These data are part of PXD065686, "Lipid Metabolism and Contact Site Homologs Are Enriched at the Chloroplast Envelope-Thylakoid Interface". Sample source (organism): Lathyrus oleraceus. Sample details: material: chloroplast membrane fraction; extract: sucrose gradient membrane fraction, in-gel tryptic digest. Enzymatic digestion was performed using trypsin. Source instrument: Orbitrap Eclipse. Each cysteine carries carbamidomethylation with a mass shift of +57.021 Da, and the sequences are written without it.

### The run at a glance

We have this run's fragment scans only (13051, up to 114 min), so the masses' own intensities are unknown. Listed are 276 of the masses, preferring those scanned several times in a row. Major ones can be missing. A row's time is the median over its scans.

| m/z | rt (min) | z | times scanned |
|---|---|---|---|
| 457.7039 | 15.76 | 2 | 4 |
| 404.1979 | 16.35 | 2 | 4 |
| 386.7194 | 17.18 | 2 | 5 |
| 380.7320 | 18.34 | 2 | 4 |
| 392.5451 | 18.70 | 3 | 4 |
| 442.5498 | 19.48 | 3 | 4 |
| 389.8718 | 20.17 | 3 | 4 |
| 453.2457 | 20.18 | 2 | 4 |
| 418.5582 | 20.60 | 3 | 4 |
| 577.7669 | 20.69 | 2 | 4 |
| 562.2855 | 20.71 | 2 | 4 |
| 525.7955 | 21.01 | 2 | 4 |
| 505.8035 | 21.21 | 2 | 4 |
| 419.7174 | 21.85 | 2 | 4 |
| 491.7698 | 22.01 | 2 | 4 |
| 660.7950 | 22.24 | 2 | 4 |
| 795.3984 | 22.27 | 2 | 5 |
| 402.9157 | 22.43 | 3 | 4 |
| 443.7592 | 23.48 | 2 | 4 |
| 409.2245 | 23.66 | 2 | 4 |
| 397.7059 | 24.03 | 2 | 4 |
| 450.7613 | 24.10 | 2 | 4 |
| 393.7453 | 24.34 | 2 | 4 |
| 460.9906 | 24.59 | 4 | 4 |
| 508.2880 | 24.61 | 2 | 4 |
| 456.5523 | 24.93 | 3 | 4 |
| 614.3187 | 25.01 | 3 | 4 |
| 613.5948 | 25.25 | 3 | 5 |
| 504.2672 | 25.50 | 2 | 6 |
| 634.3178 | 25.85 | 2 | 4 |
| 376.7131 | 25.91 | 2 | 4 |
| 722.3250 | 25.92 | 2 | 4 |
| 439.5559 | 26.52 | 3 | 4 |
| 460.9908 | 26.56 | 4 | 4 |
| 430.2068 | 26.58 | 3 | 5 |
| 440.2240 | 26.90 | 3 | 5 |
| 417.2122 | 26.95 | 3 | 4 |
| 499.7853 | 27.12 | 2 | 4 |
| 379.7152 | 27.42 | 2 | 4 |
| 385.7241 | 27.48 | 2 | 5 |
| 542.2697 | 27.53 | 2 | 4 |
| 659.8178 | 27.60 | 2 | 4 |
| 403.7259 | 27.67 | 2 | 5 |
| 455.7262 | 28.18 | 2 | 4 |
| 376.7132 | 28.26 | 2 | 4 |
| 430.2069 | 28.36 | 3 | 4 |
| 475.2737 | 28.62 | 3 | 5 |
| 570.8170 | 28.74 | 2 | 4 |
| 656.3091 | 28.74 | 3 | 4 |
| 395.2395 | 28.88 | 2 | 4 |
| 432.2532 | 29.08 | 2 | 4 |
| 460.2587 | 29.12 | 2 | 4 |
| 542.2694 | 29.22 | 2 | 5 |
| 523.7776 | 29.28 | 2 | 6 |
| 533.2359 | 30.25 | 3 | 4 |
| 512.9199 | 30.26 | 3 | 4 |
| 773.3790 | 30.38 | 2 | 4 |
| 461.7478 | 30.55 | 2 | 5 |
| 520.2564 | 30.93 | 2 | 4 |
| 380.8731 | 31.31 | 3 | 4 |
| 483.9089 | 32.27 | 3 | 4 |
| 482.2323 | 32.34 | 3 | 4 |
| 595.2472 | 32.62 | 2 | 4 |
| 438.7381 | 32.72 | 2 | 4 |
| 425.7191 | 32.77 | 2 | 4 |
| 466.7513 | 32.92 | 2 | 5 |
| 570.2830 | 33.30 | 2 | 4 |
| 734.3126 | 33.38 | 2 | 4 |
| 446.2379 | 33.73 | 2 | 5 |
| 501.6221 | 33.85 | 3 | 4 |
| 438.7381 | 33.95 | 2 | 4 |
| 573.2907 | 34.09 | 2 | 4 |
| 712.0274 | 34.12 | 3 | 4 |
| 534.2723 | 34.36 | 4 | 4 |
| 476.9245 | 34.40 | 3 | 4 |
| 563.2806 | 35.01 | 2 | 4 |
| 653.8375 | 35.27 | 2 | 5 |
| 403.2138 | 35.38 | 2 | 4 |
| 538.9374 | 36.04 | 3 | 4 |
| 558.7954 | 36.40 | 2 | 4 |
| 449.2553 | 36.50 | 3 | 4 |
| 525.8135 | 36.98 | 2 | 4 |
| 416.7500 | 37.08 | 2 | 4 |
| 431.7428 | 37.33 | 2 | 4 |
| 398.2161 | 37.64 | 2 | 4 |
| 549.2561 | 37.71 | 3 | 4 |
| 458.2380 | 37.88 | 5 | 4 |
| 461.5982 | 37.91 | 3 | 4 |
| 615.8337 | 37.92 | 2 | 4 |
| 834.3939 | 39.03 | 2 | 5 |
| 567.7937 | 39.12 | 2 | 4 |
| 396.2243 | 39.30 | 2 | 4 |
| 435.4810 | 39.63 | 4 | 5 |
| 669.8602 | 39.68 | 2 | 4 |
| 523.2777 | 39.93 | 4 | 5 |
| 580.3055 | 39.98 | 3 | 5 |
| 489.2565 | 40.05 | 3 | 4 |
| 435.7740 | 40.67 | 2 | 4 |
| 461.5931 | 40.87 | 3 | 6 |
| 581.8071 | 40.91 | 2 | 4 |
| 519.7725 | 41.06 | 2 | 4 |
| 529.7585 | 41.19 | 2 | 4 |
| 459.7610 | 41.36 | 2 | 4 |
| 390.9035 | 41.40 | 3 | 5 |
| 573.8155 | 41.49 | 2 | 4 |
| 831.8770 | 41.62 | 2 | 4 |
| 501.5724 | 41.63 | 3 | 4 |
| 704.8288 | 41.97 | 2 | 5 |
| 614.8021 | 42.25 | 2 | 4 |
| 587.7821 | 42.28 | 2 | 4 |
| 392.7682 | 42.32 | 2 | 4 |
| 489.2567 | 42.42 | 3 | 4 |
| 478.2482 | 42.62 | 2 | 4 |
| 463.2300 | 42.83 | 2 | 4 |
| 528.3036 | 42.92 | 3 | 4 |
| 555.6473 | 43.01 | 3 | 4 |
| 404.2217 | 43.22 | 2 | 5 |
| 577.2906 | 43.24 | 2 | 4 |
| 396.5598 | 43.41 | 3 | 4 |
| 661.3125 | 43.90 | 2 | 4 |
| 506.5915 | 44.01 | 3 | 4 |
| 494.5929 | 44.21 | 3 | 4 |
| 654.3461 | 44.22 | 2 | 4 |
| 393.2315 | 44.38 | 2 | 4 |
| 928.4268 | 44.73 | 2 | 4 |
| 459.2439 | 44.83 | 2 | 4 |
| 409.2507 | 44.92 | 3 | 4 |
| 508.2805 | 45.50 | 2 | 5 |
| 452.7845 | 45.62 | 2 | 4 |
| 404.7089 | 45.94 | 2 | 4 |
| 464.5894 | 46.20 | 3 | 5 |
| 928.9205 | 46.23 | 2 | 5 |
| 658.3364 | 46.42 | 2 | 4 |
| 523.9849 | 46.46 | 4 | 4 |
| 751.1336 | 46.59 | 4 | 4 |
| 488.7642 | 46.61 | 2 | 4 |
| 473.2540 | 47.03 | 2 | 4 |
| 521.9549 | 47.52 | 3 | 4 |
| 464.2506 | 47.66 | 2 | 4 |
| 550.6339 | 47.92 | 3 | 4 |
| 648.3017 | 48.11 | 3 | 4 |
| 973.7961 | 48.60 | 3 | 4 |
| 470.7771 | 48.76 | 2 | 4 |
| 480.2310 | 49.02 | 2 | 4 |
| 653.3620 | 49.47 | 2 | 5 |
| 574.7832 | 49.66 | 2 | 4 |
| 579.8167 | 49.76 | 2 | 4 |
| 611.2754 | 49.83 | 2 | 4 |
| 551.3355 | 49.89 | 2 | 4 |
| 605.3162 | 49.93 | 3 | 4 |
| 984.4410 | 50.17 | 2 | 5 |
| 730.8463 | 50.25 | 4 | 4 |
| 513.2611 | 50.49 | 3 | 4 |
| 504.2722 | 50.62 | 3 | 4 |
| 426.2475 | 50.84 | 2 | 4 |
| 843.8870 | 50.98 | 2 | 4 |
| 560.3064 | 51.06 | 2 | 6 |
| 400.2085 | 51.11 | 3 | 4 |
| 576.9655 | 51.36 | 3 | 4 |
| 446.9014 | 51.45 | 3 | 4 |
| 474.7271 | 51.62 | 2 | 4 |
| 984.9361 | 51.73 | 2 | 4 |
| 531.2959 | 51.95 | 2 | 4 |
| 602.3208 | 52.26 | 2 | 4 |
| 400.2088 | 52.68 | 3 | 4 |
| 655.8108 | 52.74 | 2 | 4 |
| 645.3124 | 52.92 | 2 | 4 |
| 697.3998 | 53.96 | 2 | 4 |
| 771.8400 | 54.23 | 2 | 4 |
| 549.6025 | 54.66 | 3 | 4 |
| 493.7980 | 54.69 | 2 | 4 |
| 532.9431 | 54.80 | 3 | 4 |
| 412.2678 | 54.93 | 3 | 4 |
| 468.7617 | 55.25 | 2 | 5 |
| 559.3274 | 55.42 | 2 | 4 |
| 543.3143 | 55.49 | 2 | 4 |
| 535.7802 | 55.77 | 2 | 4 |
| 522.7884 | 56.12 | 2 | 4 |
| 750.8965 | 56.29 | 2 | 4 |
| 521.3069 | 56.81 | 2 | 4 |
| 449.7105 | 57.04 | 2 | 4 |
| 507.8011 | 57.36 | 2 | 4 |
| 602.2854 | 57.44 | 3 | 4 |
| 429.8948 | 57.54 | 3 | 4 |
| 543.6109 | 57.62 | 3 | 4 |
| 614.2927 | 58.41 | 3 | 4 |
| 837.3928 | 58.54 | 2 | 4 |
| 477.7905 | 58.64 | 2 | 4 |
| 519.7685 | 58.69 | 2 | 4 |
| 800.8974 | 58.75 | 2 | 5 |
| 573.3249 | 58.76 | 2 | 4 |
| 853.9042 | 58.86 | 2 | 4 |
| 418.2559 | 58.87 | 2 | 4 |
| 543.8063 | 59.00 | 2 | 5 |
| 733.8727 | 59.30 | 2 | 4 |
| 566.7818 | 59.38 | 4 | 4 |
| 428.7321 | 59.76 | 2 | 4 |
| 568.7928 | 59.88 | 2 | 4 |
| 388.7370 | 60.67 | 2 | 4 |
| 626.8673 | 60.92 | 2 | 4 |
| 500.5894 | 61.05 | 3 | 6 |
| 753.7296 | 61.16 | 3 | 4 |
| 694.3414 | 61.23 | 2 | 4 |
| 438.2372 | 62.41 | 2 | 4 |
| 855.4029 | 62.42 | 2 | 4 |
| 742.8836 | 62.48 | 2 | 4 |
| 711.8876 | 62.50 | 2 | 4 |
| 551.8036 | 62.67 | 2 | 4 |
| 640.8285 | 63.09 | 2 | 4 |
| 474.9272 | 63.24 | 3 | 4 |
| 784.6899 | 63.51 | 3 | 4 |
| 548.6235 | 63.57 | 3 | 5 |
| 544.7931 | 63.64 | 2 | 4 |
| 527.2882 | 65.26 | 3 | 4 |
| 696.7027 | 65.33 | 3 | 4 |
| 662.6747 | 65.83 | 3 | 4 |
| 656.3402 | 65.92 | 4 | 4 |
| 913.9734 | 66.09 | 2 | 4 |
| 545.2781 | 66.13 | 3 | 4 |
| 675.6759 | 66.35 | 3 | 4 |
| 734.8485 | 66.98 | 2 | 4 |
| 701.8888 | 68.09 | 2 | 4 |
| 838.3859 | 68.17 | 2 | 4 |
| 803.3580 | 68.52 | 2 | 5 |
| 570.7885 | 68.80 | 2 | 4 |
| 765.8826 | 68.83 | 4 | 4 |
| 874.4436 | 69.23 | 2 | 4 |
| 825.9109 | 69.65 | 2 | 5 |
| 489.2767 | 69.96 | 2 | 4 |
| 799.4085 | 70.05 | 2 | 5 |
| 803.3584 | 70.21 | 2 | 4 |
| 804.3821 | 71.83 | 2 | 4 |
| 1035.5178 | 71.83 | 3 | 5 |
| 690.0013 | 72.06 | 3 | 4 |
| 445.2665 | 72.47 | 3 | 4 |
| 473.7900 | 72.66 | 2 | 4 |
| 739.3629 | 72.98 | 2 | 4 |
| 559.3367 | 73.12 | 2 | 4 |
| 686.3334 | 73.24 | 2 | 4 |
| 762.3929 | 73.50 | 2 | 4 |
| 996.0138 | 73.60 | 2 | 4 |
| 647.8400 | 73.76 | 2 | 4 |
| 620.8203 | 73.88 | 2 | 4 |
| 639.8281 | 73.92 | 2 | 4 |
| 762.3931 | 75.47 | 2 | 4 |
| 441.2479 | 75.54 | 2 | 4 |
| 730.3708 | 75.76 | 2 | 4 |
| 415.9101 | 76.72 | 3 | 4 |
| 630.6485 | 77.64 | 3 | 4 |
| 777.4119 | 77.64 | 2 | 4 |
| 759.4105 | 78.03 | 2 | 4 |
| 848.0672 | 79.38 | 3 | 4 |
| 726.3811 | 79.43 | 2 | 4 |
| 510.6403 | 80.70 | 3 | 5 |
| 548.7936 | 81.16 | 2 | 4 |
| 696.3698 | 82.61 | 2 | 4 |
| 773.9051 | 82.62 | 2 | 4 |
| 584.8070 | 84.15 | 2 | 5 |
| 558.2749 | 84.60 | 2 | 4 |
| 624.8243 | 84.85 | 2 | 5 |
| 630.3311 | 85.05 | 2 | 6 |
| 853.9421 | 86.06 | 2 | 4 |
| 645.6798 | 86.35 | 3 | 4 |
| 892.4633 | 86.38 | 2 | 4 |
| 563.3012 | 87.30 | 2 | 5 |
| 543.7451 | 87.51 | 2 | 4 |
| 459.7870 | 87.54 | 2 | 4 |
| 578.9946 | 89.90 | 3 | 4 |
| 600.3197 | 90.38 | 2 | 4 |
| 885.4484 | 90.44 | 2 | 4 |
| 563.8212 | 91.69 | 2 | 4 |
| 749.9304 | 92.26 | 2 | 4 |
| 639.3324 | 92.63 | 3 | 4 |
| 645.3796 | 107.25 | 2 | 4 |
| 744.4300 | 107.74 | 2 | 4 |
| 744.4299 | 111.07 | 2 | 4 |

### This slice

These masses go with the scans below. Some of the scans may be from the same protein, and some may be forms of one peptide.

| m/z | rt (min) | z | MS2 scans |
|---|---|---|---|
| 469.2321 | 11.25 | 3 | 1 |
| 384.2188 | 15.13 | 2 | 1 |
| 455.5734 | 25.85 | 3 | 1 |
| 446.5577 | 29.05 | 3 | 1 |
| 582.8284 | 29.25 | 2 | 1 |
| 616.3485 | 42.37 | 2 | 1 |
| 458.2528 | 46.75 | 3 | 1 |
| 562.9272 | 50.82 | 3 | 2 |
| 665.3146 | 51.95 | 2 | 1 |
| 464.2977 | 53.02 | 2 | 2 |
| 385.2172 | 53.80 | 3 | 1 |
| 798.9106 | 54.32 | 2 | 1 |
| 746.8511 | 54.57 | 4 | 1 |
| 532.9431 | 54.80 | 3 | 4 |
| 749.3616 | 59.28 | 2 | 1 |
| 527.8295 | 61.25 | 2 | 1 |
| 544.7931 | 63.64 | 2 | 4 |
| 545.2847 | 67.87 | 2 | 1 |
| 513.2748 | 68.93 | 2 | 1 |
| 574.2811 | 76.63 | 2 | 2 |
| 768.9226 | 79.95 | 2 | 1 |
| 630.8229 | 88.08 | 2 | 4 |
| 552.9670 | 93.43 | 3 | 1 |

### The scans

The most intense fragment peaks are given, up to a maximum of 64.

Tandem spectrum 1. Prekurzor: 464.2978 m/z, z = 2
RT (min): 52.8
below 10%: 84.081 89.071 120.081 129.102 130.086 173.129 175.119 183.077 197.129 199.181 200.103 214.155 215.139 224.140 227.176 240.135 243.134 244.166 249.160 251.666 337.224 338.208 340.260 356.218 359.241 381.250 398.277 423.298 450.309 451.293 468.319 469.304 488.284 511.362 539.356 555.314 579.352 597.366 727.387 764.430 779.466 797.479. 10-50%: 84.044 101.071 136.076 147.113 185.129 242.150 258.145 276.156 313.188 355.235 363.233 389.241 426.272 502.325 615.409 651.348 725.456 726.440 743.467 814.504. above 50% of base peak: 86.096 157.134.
Peak assignments: imm E-H2O (84.044); imm K-NH3 (84.081); imm L/I (86.096); imm Q (101.071); y1-H2O (129.102); y1-NH3 (130.086); y1 (147.113); a2 (157.134); b2 (185.129); int LL-CO (199.181); int AQ (200.103); int QL-CO (214.155); int IE-CO (215.139); int LL (227.176); int QL (242.150); int IE (243.134); y4++ (251.666); y2-H2O (258.145); y2 (276.156); b3 (313.188); int LIE-H2O (338.208); int LLI (340.260); int QLL (355.235); int LIE (356.218); y6-H2O++ (363.233); y3 (389.241); a4 (398.277); b4 (426.272); int QLLI (468.319); int LLIE (469.304); y4 (502.325); a5 (511.362); b5 (539.356); y5 (615.409); y6-H2O (725.456); y6-NH3 (726.440); y6 (743.467); y7-NH3 (797.479); y7 (814.504)
Shortlist:
- LAQLLIEK: 0.99
From: AAA+ ATPase domain-containing protein (KIW84_050337, A0A9D5A987)

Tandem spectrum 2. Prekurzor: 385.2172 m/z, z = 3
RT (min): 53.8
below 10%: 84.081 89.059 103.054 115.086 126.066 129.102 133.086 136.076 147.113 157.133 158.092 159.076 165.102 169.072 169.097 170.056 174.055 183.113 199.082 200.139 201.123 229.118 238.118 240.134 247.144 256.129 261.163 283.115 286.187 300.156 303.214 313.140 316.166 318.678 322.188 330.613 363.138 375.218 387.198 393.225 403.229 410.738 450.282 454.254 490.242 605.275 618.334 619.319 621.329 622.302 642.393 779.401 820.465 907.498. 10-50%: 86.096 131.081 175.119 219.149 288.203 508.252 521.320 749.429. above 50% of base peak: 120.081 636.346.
Peak assignments: imm K-NH3 (84.081); imm L/I (86.096); imm F (120.081); y1-H2O (129.102); int SA-CO (131.081); y1 (147.113); int SA (159.076); int ID-CO (201.123); a2 (219.149); int ID (229.118); b2 (247.144); y4++ (261.163); y2-NH3 (286.187); int AID (300.156); y2 (303.214); b3-H2O (316.166); y5++ (318.678); y6++ (375.218); b4-H2O (387.198); y7++ (410.738); y3 (450.282); y8++ (454.254); int DAFR (490.242); y4 (521.320); y5-H2O (618.334); y5-NH3 (619.319); y5 (636.346); y6 (749.429); y7 (820.465); y8 (907.498)
Shortlist:
- FVSAIDAFRK: 0.99
From: Rhodanese-like domain-containing protein 4A, chloroplastic (KIW84_033341, A0A9D4Y122)

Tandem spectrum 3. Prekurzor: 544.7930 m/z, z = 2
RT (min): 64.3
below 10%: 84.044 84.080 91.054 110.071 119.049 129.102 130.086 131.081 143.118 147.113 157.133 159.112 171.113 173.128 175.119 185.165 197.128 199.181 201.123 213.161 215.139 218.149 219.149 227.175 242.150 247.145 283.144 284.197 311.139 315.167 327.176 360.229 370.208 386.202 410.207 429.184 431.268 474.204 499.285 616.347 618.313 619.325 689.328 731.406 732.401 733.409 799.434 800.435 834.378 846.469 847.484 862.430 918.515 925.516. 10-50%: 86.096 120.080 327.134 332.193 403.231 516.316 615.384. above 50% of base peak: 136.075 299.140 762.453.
Peak assignments: imm K-NH3 (84.080); imm L/I (86.096); imm F (120.080); y1-H2O (129.102); y1-NH3 (130.086); imm Y (136.075); y1 (147.113); int VI-CO (185.165); y2-NH3 (201.123); int VI (213.161); y2 (218.149); int FV-CO (219.149); int FV (247.145); int YF-CO (283.144); int VIA (284.197); a2 (299.140); int YF (311.139); y3-NH3 (315.167); b2 (327.134); y3 (332.193); int FVI (360.229); int IANA (370.208); y4-NH3 (386.202); y4 (403.231); int YFV (410.207); int FVIA (431.268); b3 (474.204); y5-NH3 (499.285); y5 (516.316); y6 (615.384); y7 (762.453); y8 (925.516)
Shortlist:
- YYFVIANAK: 0.99
From: Uncharacterized protein (KIW84_054176, A0A9D5AHZ8)

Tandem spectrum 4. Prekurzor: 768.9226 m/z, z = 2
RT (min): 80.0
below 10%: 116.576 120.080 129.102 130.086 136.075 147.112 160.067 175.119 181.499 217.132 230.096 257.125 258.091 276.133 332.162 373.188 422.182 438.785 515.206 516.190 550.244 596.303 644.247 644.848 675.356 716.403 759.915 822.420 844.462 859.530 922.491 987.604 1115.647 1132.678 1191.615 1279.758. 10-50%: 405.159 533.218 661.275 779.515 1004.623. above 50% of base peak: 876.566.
Peak assignments: imm F (120.080); y1 (175.119); a2 (230.096); int QQ (257.125); b2 (258.091); int FQ (276.133); int PFQ (373.188); b3 (405.159); y8++ (438.785); b4-H2O (515.206); b4-NH3 (516.190); b4 (533.218); b5-NH3 (644.247); b5 (661.275); p-H2O++ (759.915); y7 (779.515); y8-NH3 (859.530); y8 (876.566); y9-NH3 (987.604); y9 (1004.623); y10-NH3 (1115.647); y10 (1132.678); y11 (1279.758)
Shortlist:
- CPFQQPPPLILAR: 0.99
From: Uncharacterized protein (KIW84_015404, A0A9D5BQ75)

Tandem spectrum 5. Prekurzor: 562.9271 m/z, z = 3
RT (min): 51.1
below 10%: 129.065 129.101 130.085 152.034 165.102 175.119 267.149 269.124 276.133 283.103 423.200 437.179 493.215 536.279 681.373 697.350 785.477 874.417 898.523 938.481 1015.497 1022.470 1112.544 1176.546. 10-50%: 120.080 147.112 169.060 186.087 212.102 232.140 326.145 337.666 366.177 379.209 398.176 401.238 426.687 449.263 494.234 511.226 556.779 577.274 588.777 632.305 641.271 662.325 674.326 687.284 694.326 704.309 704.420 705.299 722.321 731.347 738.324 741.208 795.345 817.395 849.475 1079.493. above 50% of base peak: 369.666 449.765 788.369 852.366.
Peak assignments: imm F (120.080); b2-NH3 (169.060); y1 (175.119); b2 (186.087); int GGP (212.102); y2 (232.140); int GGPG (269.124); b4-NH3 (283.103); y6-CH4SO++ (337.666); y7-CH4SO++ (366.177); y6++ (369.666); y3 (379.209); y7++ (398.176); int PGGPGG (423.200); y8++ (426.687); b6-NH3 (437.179); b7-H2O (493.215); y4 (494.234); b7 (511.226); y12-CH4SO++ (556.779); y5-CH4SO (577.274); y12++ (588.777); y5 (641.271); y15-CH4SO++ (662.325); y6-CH4SO (674.326); y15++ (694.326); b10-H2O (704.309); b10-NH3 (705.299); b10 (722.321); y7-CH4SO (731.347); y6 (738.324); y8-CH4SO (788.369); y7 (795.345); b11-H2O (817.395); y8 (852.366); b12-H2O (874.417); y11-CH4SO (1015.497); y10 (1022.470); y11 (1079.493); y12-CH4SO (1112.544); y12 (1176.546)
Shortlist:
- GQGGPGGPGGLGGPM(ox)DFGR: 0.99
From: AAA+ ATPase domain-containing protein (KIW84_050337, A0A9D5A987)

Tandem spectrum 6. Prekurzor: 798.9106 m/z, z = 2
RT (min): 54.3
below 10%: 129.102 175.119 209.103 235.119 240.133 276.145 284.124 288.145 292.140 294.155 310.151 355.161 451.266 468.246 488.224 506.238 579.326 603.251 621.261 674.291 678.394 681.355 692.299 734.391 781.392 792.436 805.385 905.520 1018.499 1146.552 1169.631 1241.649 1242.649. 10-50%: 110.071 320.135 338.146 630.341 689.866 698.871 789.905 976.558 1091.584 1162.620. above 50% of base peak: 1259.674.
Peak assignments: imm H (110.071); y1 (175.119); int AH (209.103); int HP (235.119); int PAD (284.124); a3 (310.151); b3-H2O (320.135); b3 (338.146); int PADA (355.161); y3 (451.266); int PADAI (468.246); b5-H2O (488.224); b5 (506.238); y4 (579.326); b6-H2O (603.251); b6 (621.261); y11++ (630.341); b7-H2O (674.291); y5 (678.394); y12-H2O++ (689.866); b7 (692.299); y12++ (698.871); y13++ (734.391); p-H2O++ (789.905); y6 (792.436); b8 (805.385); y7 (905.520); y8 (976.558); b10 (1018.499); y9 (1091.584); b11 (1146.552); y10 (1162.620); y11-NH3 (1242.649); y11 (1259.674)
Shortlist:
- EAHPADAINVQIYR: 0.99
From: Rhodanese domain-containing protein (KIW84_052314, A0A9D4WPK6)

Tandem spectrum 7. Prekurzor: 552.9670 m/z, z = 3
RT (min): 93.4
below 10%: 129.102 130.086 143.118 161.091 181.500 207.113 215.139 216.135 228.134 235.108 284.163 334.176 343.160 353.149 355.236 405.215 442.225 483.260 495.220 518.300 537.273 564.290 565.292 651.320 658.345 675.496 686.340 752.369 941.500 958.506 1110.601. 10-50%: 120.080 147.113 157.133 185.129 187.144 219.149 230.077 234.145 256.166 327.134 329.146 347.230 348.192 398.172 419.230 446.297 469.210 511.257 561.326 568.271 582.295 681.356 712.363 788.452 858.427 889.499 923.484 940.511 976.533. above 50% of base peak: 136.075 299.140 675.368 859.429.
Peak assignments: y1-H2O (129.102); y1-NH3 (130.086); imm Y (136.075); y1 (147.113); int AI-CO (157.133); int AI (185.129); int YA-CO (207.113); y4-NH3++ (215.139); y2-H2O (216.135); int LN (228.134); int ND (230.077); y2 (234.145); int YA (235.108); int AIA (256.166); a2 (299.140); b2 (327.134); int NDV (329.146); int LND (343.160); y3 (347.230); int YAI (348.192); int AIAV (355.236); b3 (398.172); int YAIA (419.230); y4 (446.297); a4 (483.260); b4 (511.257); y5 (561.326); b5 (582.295); y6-NH3 (658.345); y6 (675.368); b6 (681.356); y7 (788.452); y8 (889.499); y9 (976.533)
Shortlist:
- YYAIAVSTLNDVLSK: 0.99
From: 16 kDa subunit of oxygen evolving system of photosystem II (psbQ, Q7Y1T5)

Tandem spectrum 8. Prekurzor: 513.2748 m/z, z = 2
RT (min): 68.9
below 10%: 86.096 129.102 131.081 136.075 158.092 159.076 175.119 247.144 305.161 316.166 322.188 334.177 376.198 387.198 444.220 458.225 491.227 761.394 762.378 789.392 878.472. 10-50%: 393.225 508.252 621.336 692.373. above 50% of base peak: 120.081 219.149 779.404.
Against scan 2, this peptide measures about 128.09 Da lighter. The peaks in common include that scan's b2. Shifted by that mass: that scan's y2 to 175.119 (y1 here), y3 to 322.188 (y2 here), y4 to 393.225 (y3 here), y5 to 508.252 (y4 here), y6 to 621.336 (y5 here).
Peak assignments: imm L/I (86.096); imm F (120.081); int SA-CO (131.081); y1-NH3 (158.092); int SA (159.076); y1 (175.119); a2 (219.149); b2 (247.144); y2-NH3 (305.161); b3-H2O (316.166); y2 (322.188); b3 (334.177); y3-NH3 (376.198); y3 (393.225); y4-NH3 (491.227); y4 (508.252); y5 (621.336); y6 (692.373); y7-H2O (761.394); y7-NH3 (762.378); y7 (779.404); y8 (878.472)
Shortlist:
- FVSAIDAFR: 0.99
From: Rhodanese-like domain-containing protein 4A, chloroplastic (KIW84_033341, A0A9D4Y122)

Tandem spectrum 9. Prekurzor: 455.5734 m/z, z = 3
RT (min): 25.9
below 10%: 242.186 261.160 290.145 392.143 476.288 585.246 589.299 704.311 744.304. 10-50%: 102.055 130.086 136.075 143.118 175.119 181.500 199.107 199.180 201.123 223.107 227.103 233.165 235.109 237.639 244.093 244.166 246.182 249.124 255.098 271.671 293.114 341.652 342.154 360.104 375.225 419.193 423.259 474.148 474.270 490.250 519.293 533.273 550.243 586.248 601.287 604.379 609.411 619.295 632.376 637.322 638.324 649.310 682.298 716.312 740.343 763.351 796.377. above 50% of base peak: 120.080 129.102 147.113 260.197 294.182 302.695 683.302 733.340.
Peak assignments: imm E (102.055); imm F (120.080); b2++ (129.102); y1-NH3 (130.086); y1 (147.113); y2-H2O (242.186); y2 (260.197); int EDD (360.104); y3 (375.225); int NEDD (474.148); y4 (490.250); b4 (519.293); y5-H2O (601.287); a5 (604.379); y5 (619.295); b5 (632.376); y6-NH3 (716.312); y6 (733.340)
Shortlist:
- KKDFINEDDIK: 0.99
From: Cytochrome P450 (KIW84_076379, A0A9D4VZ97)

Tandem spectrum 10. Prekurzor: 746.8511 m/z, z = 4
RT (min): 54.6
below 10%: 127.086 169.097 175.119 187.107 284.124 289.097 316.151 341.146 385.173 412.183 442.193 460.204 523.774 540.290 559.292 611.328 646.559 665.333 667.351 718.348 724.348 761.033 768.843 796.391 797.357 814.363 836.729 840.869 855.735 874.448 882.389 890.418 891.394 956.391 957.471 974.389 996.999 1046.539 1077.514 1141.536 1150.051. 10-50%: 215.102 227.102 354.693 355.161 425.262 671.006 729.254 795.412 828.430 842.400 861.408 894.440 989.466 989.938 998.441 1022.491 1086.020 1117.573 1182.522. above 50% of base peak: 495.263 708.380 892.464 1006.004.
Peak assignments: int PA (169.097); y1 (175.119); a2 (187.107); b2 (215.102); int PE (227.102); int GPE (284.124); int QC (289.097); b3 (316.151); int PDAG (341.146); y6++ (354.693); int PEQ (355.161); b4-H2O (385.173); int GPEQ (412.183); y3 (425.262); b5-H2O (442.193); b5 (460.204); y9++ (495.263); y10++ (523.774); y4 (540.290); y11++ (559.292); y5 (611.328); y13++ (665.333); y19+++ (671.006); y6 (708.380); y20+++ (724.348); y7 (795.412); b8 (814.363); y16++ (828.430); y23+++ (842.400); y24+++ (861.408); y8-H2O (874.448); y25+++ (890.418); y8 (892.464); y18++ (957.471); b9 (974.389); y19-H2O++ (996.999); b19++ (998.441); y19++ (1006.004); y10 (1046.539); y20-NH3++ (1077.514); y20++ (1086.020); y11 (1117.573); y21-NH3++ (1141.536); y21++ (1150.051)
Shortlist:
- VDTSGPEQCPEEGRLPDAGPPSPADHLR: 0.99
From: L-ascorbate peroxidase (KIW84_052616, A0A9D4WQH1)

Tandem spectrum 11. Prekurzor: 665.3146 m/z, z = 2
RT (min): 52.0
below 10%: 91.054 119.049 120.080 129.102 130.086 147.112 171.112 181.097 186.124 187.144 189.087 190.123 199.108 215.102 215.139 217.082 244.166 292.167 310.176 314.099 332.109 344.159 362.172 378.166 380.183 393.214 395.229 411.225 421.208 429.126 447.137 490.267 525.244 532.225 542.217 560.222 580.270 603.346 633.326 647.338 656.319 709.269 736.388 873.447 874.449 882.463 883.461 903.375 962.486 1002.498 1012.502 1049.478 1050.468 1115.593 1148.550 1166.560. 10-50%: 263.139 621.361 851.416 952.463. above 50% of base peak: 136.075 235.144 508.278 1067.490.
Peak assignments: y1-H2O (129.102); y1-NH3 (130.086); imm Y (136.075); y1 (147.112); int PT-CO (171.112); int PT-H2O (181.097); int DT-CO (189.087); int PT (199.108); int VD (215.102); int DT (217.082); a2 (235.144); b2 (263.139); y2-H2O (292.167); y2 (310.176); int DTD-H2O (314.099); int DTD (332.109); int PTY-H2O (344.159); int PTY (362.172); b3 (378.166); y3-H2O (393.214); y3 (411.225); int DTDD (447.137); y4-H2O (490.267); y4 (508.278); y9-H2O++ (525.244); y5-H2O (603.346); y5 (621.361); b6 (709.269); y6 (736.388); y7 (851.416); y8 (952.463); y9-H2O (1049.478); y9-NH3 (1050.468); y9 (1067.490); y10-H2O (1148.550); y10 (1166.560)
Shortlist:
- YVDTDDIPTYK: 0.99
From: Phosphoglycerate mutase family protein (KIW84_041825, A0A9D4X9C5)

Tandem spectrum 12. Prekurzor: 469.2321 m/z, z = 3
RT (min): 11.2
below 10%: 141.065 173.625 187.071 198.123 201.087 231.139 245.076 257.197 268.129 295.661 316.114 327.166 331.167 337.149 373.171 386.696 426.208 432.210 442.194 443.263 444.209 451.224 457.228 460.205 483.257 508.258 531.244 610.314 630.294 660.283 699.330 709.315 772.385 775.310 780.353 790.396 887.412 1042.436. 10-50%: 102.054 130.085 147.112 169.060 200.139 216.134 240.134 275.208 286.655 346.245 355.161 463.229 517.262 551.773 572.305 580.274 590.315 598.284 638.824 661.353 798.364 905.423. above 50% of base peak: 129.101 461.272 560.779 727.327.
Peak assignments: a1 (102.054); y1-H2O (129.101); y1-NH3 (130.085); y1 (147.112); b2-H2O (169.060); y3++ (173.625); b2 (187.071); int SK-H2O (198.123); int AK (200.139); int EA (201.087); int SK (216.134); y4++ (231.139); int DE (245.076); y2-H2O (257.197); b3-H2O (268.129); y2 (275.208); y5-H2O++ (286.655); y5++ (295.661); int DEA (316.114); y3 (346.245); b4-H2O (355.161); b4 (373.171); y7-H2O++ (386.696); y4-H2O (443.263); y8-H2O++ (444.209); int SKDE (460.205); y4 (461.272); p-H2O+++ (463.229); b5-H2O (483.257); y9-H2O++ (508.258); y9++ (517.262); y10-H2O++ (551.773); y10++ (560.779); y5-H2O (572.305); y5 (590.315); b6-H2O (598.284); y11++ (610.314); b12++ (630.294); y12++ (638.824); y6 (661.353); b7-H2O (727.327); y7-H2O (772.385); y7 (790.396); b8-H2O (798.364); y8-H2O (887.412); y8 (905.423); b10-H2O (1042.436)
Shortlist:
- EGVSKDEAEDAKK: 0.99
From: 60S ribosomal protein L12 (KIW84_011434, A0A9D5BEX2)

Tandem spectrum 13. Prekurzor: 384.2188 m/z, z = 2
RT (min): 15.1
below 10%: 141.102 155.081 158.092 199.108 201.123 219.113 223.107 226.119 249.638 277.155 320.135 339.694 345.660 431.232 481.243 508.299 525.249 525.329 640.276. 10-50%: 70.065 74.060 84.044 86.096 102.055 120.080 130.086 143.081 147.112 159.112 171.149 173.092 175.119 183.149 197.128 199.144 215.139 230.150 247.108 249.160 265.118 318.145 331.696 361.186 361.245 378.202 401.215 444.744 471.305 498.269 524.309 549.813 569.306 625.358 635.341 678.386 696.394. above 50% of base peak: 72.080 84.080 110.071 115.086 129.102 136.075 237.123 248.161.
Peak assignments: imm T (74.060); imm K-NH3 (84.080); imm L/I (86.096); a2 (115.086); y1-H2O (129.102); y1-NH3 (130.086); imm Y (136.075); b2 (143.081); y1 (147.112); b3-H2O (226.119); y2-H2O (230.150); y2 (248.161); y6-H2O++ (339.694); y3 (361.245); int TYI (378.202); y4 (524.309); y5 (625.358); y6-H2O (678.386); y6 (696.394)
Shortlist:
- AATYITK: 0.99
From: Membrane protein YjcL (KIW84_012683, A0A9D5GX39)

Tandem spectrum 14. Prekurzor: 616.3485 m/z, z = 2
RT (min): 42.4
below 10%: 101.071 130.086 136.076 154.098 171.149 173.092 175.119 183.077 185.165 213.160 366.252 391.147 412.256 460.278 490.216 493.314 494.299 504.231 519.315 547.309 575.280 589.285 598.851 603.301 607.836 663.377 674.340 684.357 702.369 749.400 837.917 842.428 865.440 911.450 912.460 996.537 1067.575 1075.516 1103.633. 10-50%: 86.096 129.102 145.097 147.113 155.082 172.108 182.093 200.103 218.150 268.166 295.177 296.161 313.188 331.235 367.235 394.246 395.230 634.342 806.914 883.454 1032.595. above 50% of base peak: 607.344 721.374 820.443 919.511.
Peak assignments: imm L/I (86.096); a1 (101.071); y1-H2O (129.102); y1-NH3 (130.086); y1 (147.113); a2 (172.108); b2-H2O (182.093); b2-NH3 (183.077); int IV-CO (185.165); b2 (200.103); int IV (213.160); y2 (218.150); b3-H2O (295.177); b3-NH3 (296.161); b3 (313.188); y3 (331.235); int SSSE (391.147); b4-H2O (394.246); b4-NH3 (395.230); b4 (412.256); y4 (460.278); b5-H2O (493.314); b5-NH3 (494.299); y5 (547.309); p-H2O++ (607.344); p-NH3++ (607.836); y6 (634.342); y7 (721.374); y8 (820.443); b9-H2O (883.454); y9 (919.511); b10-H2O (996.537); y10 (1032.595); b11-H2O (1067.575); y11 (1103.633)
Shortlist:
- QAIVVSSSEIAK: 0.99
From: Cytochrome P450 (KIW84_076379, A0A9D4VZ97)

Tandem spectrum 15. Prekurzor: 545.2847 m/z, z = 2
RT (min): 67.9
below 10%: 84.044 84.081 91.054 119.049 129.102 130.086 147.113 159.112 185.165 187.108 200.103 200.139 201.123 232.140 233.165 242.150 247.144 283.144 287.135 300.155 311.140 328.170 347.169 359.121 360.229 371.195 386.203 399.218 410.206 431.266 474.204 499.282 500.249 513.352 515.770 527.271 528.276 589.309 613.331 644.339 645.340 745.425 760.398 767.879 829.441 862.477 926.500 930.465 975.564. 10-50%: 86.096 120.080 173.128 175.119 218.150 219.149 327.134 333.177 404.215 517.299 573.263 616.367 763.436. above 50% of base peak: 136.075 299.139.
Relative to scan 3, this peptide measures about 0.98 Da heavier. Shared peaks include scan 3's b2, b3, y1 and y2. Shifted by that mass: that scan's y3 to 333.177, y4 to 404.215, y5 to 517.299, y6 to 616.367, y7 to 763.436.
Peak assignments: imm K-NH3 (84.081); imm L/I (86.096); imm F (120.080); y1-H2O (129.102); y1-NH3 (130.086); imm Y (136.075); y1 (147.113); y2-H2O (200.139); y2-NH3 (201.123); y2 (218.150); int FV-CO (219.149); int FV (247.144); int YF-CO (283.144); a2 (299.139); int IAN(deam) (300.155); int YF (311.140); b2 (327.134); y3 (333.177); int FVI (360.229); int IAN(deam)A (371.195); y4-H2O (386.203); y4 (404.215); int YFV (410.206); int FVIA (431.266); b3 (474.204); y5 (517.299); y6 (616.367); y7 (763.436); y8 (926.500)
Shortlist:
- YYFVIAN(deam)AK: 0.99
From: Uncharacterized protein (KIW84_054176, A0A9D5AHZ8)

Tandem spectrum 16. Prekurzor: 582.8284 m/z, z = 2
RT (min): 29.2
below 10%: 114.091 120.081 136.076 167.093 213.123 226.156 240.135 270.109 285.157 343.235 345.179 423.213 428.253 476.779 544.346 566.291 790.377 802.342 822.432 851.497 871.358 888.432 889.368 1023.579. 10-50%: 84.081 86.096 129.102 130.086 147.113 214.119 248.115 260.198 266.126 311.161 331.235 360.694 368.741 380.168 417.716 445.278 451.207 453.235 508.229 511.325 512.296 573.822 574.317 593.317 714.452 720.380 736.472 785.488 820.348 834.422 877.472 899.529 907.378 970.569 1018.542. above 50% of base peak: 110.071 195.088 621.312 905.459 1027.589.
Peak assignments: imm K-NH3 (84.081); imm L/I (86.096); imm H (110.071); y1-H2O (129.102); y1-NH3 (130.086); y1 (147.113); a2 (167.093); b2 (195.088); int VN (214.119); b3-H2O (248.115); y2 (260.198); b3 (266.126); int VNA (285.157); b7++ (311.161); y3 (331.235); b8++ (360.694); b4 (380.168); b9++ (417.716); a5 (423.213); y4-NH3 (428.253); y4 (445.278); b5 (451.207); b10++ (453.235); b6 (508.229); y5 (544.346); p-H2O++ (573.822); p-NH3++ (574.317); a7 (593.317); b7 (621.312); y7 (714.452); b8 (720.380); y8 (785.488); b9 (834.422); a10 (877.472); b10-NH3 (888.432); y9 (899.529); b10 (905.459); y10 (970.569); b11 (1018.542); y11 (1027.589)
Shortlist:
- HGANAGLVNALK: 0.99
From: L-ascorbate peroxidase (KIW84_052616, A0A9D4WQH1)

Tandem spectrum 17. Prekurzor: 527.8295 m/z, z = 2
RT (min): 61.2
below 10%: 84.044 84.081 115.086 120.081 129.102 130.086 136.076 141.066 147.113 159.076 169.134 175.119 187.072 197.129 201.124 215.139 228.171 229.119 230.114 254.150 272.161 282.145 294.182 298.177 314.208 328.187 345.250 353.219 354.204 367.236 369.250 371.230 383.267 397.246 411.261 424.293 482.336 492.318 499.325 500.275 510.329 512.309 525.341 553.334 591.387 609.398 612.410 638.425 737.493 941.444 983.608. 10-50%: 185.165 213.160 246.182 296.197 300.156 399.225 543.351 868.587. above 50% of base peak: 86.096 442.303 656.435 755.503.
Peak assignments: imm K-NH3 (84.081); imm L/I (86.096); y1-H2O (129.102); y1-NH3 (130.086); y1 (147.113); a2 (159.076); int PV-CO (169.134); int IV-CO (185.165); b2 (187.072); int PV (197.129); int DI-CO (201.124); int IV (213.160); int IT (215.139); y2-H2O (228.171); int DI (229.119); y2 (246.182); a3 (272.161); b3-H2O (282.145); int PVV (296.197); int TPV (298.177); b3 (300.156); int VIT (314.208); int DIV (328.187); y3 (345.250); y7-H2O++ (369.250); a4 (371.230); int TPVV (397.246); b4 (399.225); int VITP (411.261); y4-H2O (424.293); y4 (442.303); b5 (512.309); y5-H2O (525.341); y5 (543.351); y6-H2O (638.425); y6 (656.435); y7-H2O (737.493); y7 (755.503); y8 (868.587); y9 (983.608)
Shortlist:
- ADIVITPVVK: 0.99
From: Metallo-beta-lactamase domain-containing protein (KIW84_022515, A0A9D4YF41)

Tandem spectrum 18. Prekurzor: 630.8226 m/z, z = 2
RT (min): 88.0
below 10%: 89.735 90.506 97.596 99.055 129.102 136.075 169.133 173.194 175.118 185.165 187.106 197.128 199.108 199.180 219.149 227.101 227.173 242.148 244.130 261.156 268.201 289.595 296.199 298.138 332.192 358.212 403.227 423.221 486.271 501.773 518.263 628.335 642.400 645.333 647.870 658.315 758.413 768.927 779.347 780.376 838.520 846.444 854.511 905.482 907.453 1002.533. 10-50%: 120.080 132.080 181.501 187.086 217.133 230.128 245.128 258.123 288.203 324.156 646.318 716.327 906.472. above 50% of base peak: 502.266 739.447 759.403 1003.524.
Peak assignments: imm F (120.080); y1 (175.118); int PF-CO (217.133); a2 (230.128); int PF (245.128); b2 (258.123); y2 (288.203); int PFL (358.212); y3 (403.227); int PFLQ (486.271); y8++ (502.266); y4 (518.263); y5 (646.318); int PFLQN(deam)D (716.327); y6 (759.403); y7 (906.472); y8 (1003.524)
Shortlist:
- AWPFLQN(deam)DLR: 0.95
From: 16 kDa subunit of oxygen evolving system of photosystem II (psbQ, Q7Y1T5)

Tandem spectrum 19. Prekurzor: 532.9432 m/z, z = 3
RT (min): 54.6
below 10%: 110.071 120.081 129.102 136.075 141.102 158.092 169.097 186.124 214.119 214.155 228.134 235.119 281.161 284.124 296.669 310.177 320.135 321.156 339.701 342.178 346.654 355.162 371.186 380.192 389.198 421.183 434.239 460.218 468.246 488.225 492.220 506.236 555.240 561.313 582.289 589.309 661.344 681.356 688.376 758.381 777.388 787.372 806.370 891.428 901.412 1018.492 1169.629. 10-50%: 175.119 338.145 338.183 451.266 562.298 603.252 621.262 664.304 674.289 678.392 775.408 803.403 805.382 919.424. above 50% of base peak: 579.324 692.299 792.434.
The same neutral mass as scan 6, in a different charge state and at about the same time. Recurring here: scan 6's b7, b8, b10, y1, y3, y4, y5 and y6.
Peak assignments: imm H (110.071); imm Y (136.075); int PA-CO (141.102); y1-NH3 (158.092); int PA (169.097); y1 (175.119); int NV-CO (186.124); int NV (214.119); int IN (228.134); int HP (235.119); int PAD (284.124); b3-H2O (320.135); y2-NH3 (321.156); b3 (338.145); y2 (338.183); y5++ (339.701); int NVQ (342.178); b7++ (346.654); int PADA (355.162); int HPAD (421.183); y3-NH3 (434.239); y3 (451.266); b9++ (460.218); int PADAI (468.246); b5-H2O (488.225); b5 (506.236); y4-H2O (561.313); y4-NH3 (562.298); y4 (579.324); int PADAIN (582.289); b6-H2O (603.252); b6 (621.262); a7 (664.304); b7-H2O (674.289); y5 (678.392); b7 (692.299); y6-NH3 (775.408); a8 (777.388); b8-H2O (787.372); y6 (792.434); b8 (805.382); a9 (891.428); b9-H2O (901.412); b9 (919.424); b10 (1018.492)
Shortlist:
- EAHPADAINVQIYR: 0.99
From: Rhodanese domain-containing protein (KIW84_052314, A0A9D4WPK6)

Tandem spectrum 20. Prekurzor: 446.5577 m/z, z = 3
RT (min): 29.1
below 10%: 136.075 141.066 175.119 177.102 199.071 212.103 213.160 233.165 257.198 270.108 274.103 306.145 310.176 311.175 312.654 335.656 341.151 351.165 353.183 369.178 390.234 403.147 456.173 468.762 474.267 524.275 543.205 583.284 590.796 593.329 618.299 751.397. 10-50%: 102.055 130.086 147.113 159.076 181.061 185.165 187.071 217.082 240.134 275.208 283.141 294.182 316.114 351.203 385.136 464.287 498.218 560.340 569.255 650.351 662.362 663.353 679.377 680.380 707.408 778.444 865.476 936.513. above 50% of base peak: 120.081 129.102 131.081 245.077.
Peak assignments: a1 (102.055); imm F (120.081); y1-H2O (129.102); y1-NH3 (130.086); y1 (147.113); b2-H2O (240.134); y2 (294.182); b6-H2O++ (335.656); y3 (351.203); b3-H2O (369.178); y4 (464.287); b4-H2O (498.218); b5-H2O (569.255); y5 (593.329); y6 (650.351); y7 (751.397)
Shortlist:
- EKEEATGELGFK: 0.99
From: Protein ACTIVITY OF BC1 COMPLEX KINASE 8 (KIW84_052102, A0A9D4WR81)
Probable second peptide in the scan: SADEASAFIGDKK, charge 3, m/z 446.89; its peaks: b2 (159.076); b3 (274.103); y2 (275.208); y3 (390.234); b4 (403.147); y5 (560.340); y6 (707.408); y7 (778.444); y8 (865.476); y9 (936.513)

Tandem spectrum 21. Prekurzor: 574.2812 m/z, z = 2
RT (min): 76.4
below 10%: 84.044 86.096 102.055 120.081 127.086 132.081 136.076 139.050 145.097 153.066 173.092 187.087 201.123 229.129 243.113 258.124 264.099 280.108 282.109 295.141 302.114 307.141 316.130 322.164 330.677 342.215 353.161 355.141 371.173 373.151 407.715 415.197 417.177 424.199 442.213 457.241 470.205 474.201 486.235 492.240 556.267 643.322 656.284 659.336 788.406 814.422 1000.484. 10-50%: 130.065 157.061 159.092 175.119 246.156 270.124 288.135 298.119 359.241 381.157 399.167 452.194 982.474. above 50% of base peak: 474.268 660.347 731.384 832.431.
Peak assignments: imm E-H2O (84.044); imm L/I (86.096); a1 (102.055); int TA-CO (145.097); imm W (159.092); int TA (173.092); y1 (175.119); y2-NH3 (229.129); y2 (246.156); int AW (258.124); a2 (288.135); b2-H2O (298.119); int WD (302.114); b2 (316.130); y5-NH3++ (322.164); y5++ (330.677); y3-NH3 (342.215); y3 (359.241); int AWD (373.151); b3-H2O (399.167); y7-H2O++ (407.715); int WDI (415.197); b3 (417.177); y4-NH3 (457.241); b4-H2O (470.205); int TAWD (474.201); y4 (474.268); int AWDI (486.235); y5-NH3 (643.322); b5-H2O (656.284); y5 (660.347); y6 (731.384); y7-H2O (814.422); y7 (832.431)
Shortlist:
- EWTAWDIAR: 0.99
From: Rhodanese domain-containing protein (KIW84_052314, A0A9D4WPK6)

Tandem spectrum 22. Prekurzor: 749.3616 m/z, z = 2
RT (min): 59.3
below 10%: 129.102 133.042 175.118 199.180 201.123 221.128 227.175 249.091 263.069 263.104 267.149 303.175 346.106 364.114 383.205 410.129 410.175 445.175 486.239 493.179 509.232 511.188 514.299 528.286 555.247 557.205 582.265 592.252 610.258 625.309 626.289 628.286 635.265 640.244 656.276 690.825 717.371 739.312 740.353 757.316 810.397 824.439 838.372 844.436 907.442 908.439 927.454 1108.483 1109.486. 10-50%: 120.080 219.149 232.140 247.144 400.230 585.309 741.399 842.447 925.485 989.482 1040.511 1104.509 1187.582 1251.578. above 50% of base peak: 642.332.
Peak assignments: imm F (120.080); y1 (175.118); int TV (201.123); a2 (219.149); y2 (232.140); b2 (247.144); int M(ox)T (249.091); int DM(ox) (263.069); int FD (263.104); y3 (303.175); int DM(ox)T-H2O (346.106); int DM(ox)T (364.114); y4-NH3 (383.205); y4 (400.230); y10-H2O++ (486.239); int FDM(ox)T (511.188); y5 (528.286); int FFDM(ox) (557.205); y6 (585.309); y7-NH3 (625.309); y12++ (626.289); y7 (642.332); b5 (656.276); y13-H2O++ (690.825); b6-H2O (739.312); p-H2O++ (740.353); y8 (741.399); b6 (757.316); y9-H2O (824.439); b7-H2O (838.372); y9 (842.447); y10-CH4SO (925.485); y10 (989.482); y11-CH4SO (1040.511); y11 (1104.509); y12-CH4SO (1187.582); y12 (1251.578)
Shortlist:
- VFFDM(ox)TVGGQPAGR: 0.99
From: Peptidyl-prolyl cis-trans isomerase (KIW84_074055, A0A9D4VQB0)

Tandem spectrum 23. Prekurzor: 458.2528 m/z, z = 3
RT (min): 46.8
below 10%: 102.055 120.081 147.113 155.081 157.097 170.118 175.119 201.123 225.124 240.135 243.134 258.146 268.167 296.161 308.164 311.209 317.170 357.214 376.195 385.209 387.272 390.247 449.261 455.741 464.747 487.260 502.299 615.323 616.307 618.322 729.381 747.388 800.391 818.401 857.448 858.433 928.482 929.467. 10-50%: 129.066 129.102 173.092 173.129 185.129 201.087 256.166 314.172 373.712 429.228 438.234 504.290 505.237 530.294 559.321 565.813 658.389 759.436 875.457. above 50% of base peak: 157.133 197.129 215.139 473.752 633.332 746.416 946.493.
Peak assignments: a1 (102.055); y1-H2O (129.102); y1 (147.113); int IA-CO (157.133); int AE-CO (173.092); int IA (185.129); int AE (201.087); a2 (215.139); b2-H2O (225.124); b2 (243.134); int ALA (256.166); b3-H2O (296.161); y5-H2O++ (308.164); b3 (314.172); y5++ (317.170); y6++ (373.712); int ALAE (385.209); y3 (390.247); y7-H2O++ (429.228); y7++ (438.234); y8-H2O++ (464.747); y8++ (473.752); y4-NH3 (487.260); y4 (504.290); y9++ (530.294); y10++ (565.813); y5-H2O (615.323); y5-NH3 (616.307); y5 (633.332); y6 (746.416); y7-H2O (857.448); y7-NH3 (858.433); y7 (875.457); y8-H2O (928.482); y8-NH3 (929.467); y8 (946.493)
Shortlist:
- EIALAEIENSRK: 0.99
From: Plastid division protein PDV2 (KIW84_075564, A0A9D4VVP6)
Probable second peptide in the scan: GVTVGDVIR, charge 2, m/z 458.27; its peaks: b2 (157.097); y1 (175.119); b3 (258.146); b4 (357.214); y3 (387.272); y4 (502.299); y5 (559.321); y6 (658.389); y7 (759.436)

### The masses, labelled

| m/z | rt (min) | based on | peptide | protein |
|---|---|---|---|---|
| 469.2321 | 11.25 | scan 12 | EGVSKDEAEDAKK | 60S ribosomal protein L12 (A0A9D5BEX2) |
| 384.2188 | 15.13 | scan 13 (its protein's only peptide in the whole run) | AATYITK | Membrane protein YjcL (A0A9D5GX39) (rests on one peptide) |
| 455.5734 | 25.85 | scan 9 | KKDFINEDDIK | Cytochrome P450 (A0A9D4VZ97) |
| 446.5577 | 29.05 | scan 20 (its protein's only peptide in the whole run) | EKEEATGELGFK | Protein ACTIVITY OF BC1 COMPLEX KINASE 8 (A0A9D4WR81) (rests on one peptide) |
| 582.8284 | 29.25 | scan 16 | HGANAGLVNALK | L-ascorbate peroxidase (A0A9D4WQH1) |
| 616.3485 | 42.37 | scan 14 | QAIVVSSSEIAK | Cytochrome P450 (A0A9D4VZ97) |
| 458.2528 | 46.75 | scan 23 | EIALAEIENSRK | Plastid division protein PDV2 (A0A9D4VVP6) |
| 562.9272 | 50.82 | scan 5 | GQGGPGGPGGLGGPM(ox)DFGR | AAA+ ATPase domain-containing protein (A0A9D5A987) |
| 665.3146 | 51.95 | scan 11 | YVDTDDIPTYK | Phosphoglycerate mutase family protein (A0A9D4X9C5) |
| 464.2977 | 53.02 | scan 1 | LAQLLIEK | AAA+ ATPase domain-containing protein (A0A9D5A987) |
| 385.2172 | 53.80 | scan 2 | FVSAIDAFRK | Rhodanese-like domain-containing protein 4A, chloroplastic (A0A9D4Y122) |
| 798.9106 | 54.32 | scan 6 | EAHPADAINVQIYR | Rhodanese domain-containing protein (A0A9D4WPK6) |
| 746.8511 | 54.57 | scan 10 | VDTSGPEQCPEEGRLPDAGPPSPADHLR | L-ascorbate peroxidase (A0A9D4WQH1) |
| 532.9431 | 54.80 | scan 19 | EAHPADAINVQIYR | Rhodanese domain-containing protein (A0A9D4WPK6) |
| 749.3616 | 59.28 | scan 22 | VFFDM(ox)TVGGQPAGR | Peptidyl-prolyl cis-trans isomerase (A0A9D4VQB0) |
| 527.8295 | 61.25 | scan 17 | ADIVITPVVK | Metallo-beta-lactamase domain-containing protein (A0A9D4YF41) |
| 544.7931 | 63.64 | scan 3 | YYFVIANAK | Uncharacterized protein (A0A9D5AHZ8) |
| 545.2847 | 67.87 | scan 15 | YYFVIAN(deam)AK | Uncharacterized protein (A0A9D5AHZ8) |
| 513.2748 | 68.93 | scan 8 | FVSAIDAFR | Rhodanese-like domain-containing protein 4A, chloroplastic (A0A9D4Y122) |
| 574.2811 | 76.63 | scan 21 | EWTAWDIAR | Rhodanese domain-containing protein (A0A9D4WPK6) |
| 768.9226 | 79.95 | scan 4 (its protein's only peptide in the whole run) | CPFQQPPPLILAR | Uncharacterized protein (A0A9D5BQ75) (rests on one peptide) |
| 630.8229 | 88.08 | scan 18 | AWPFLQN(deam)DLR | psbQ |
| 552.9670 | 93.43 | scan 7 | YYAIAVSTLNDVLSK | psbQ |

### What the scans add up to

- Scans 1 and 5: 2 peptides of AAA+ ATPase domain-containing protein (KIW84_050337, A0A9D5A987). These scans cover residues 225-243 and 684-691 of its 713 residues.
- Scans 2 and 8: 2 peptides of Rhodanese-like domain-containing protein 4A, chloroplastic (KIW84_033341, A0A9D4Y122). These scans cover residues 132-141 of its 342 residues.
- Scans 6, 19 and 21: 2 peptides of Rhodanese domain-containing protein (KIW84_052314, A0A9D4WPK6). These scans cover residues 116-129 and 133-141 of its 234 residues.
- Scans 7 and 18: 2 peptides of 16 kDa subunit of oxygen evolving system of photosystem II (psbQ, Q7Y1T5). These scans cover residues 155-164 and 218-232 of its 234 residues.
- Scans 9 and 14: 2 peptides of Cytochrome P450 (KIW84_076379, A0A9D4VZ97). These scans cover residues 89-100 and 352-362 of its 517 residues.
- Scans 10 and 16: 2 peptides of L-ascorbate peroxidase (KIW84_052616, A0A9D4WQH1). These scans cover residues 163-174 and 215-242 of its 442 residues.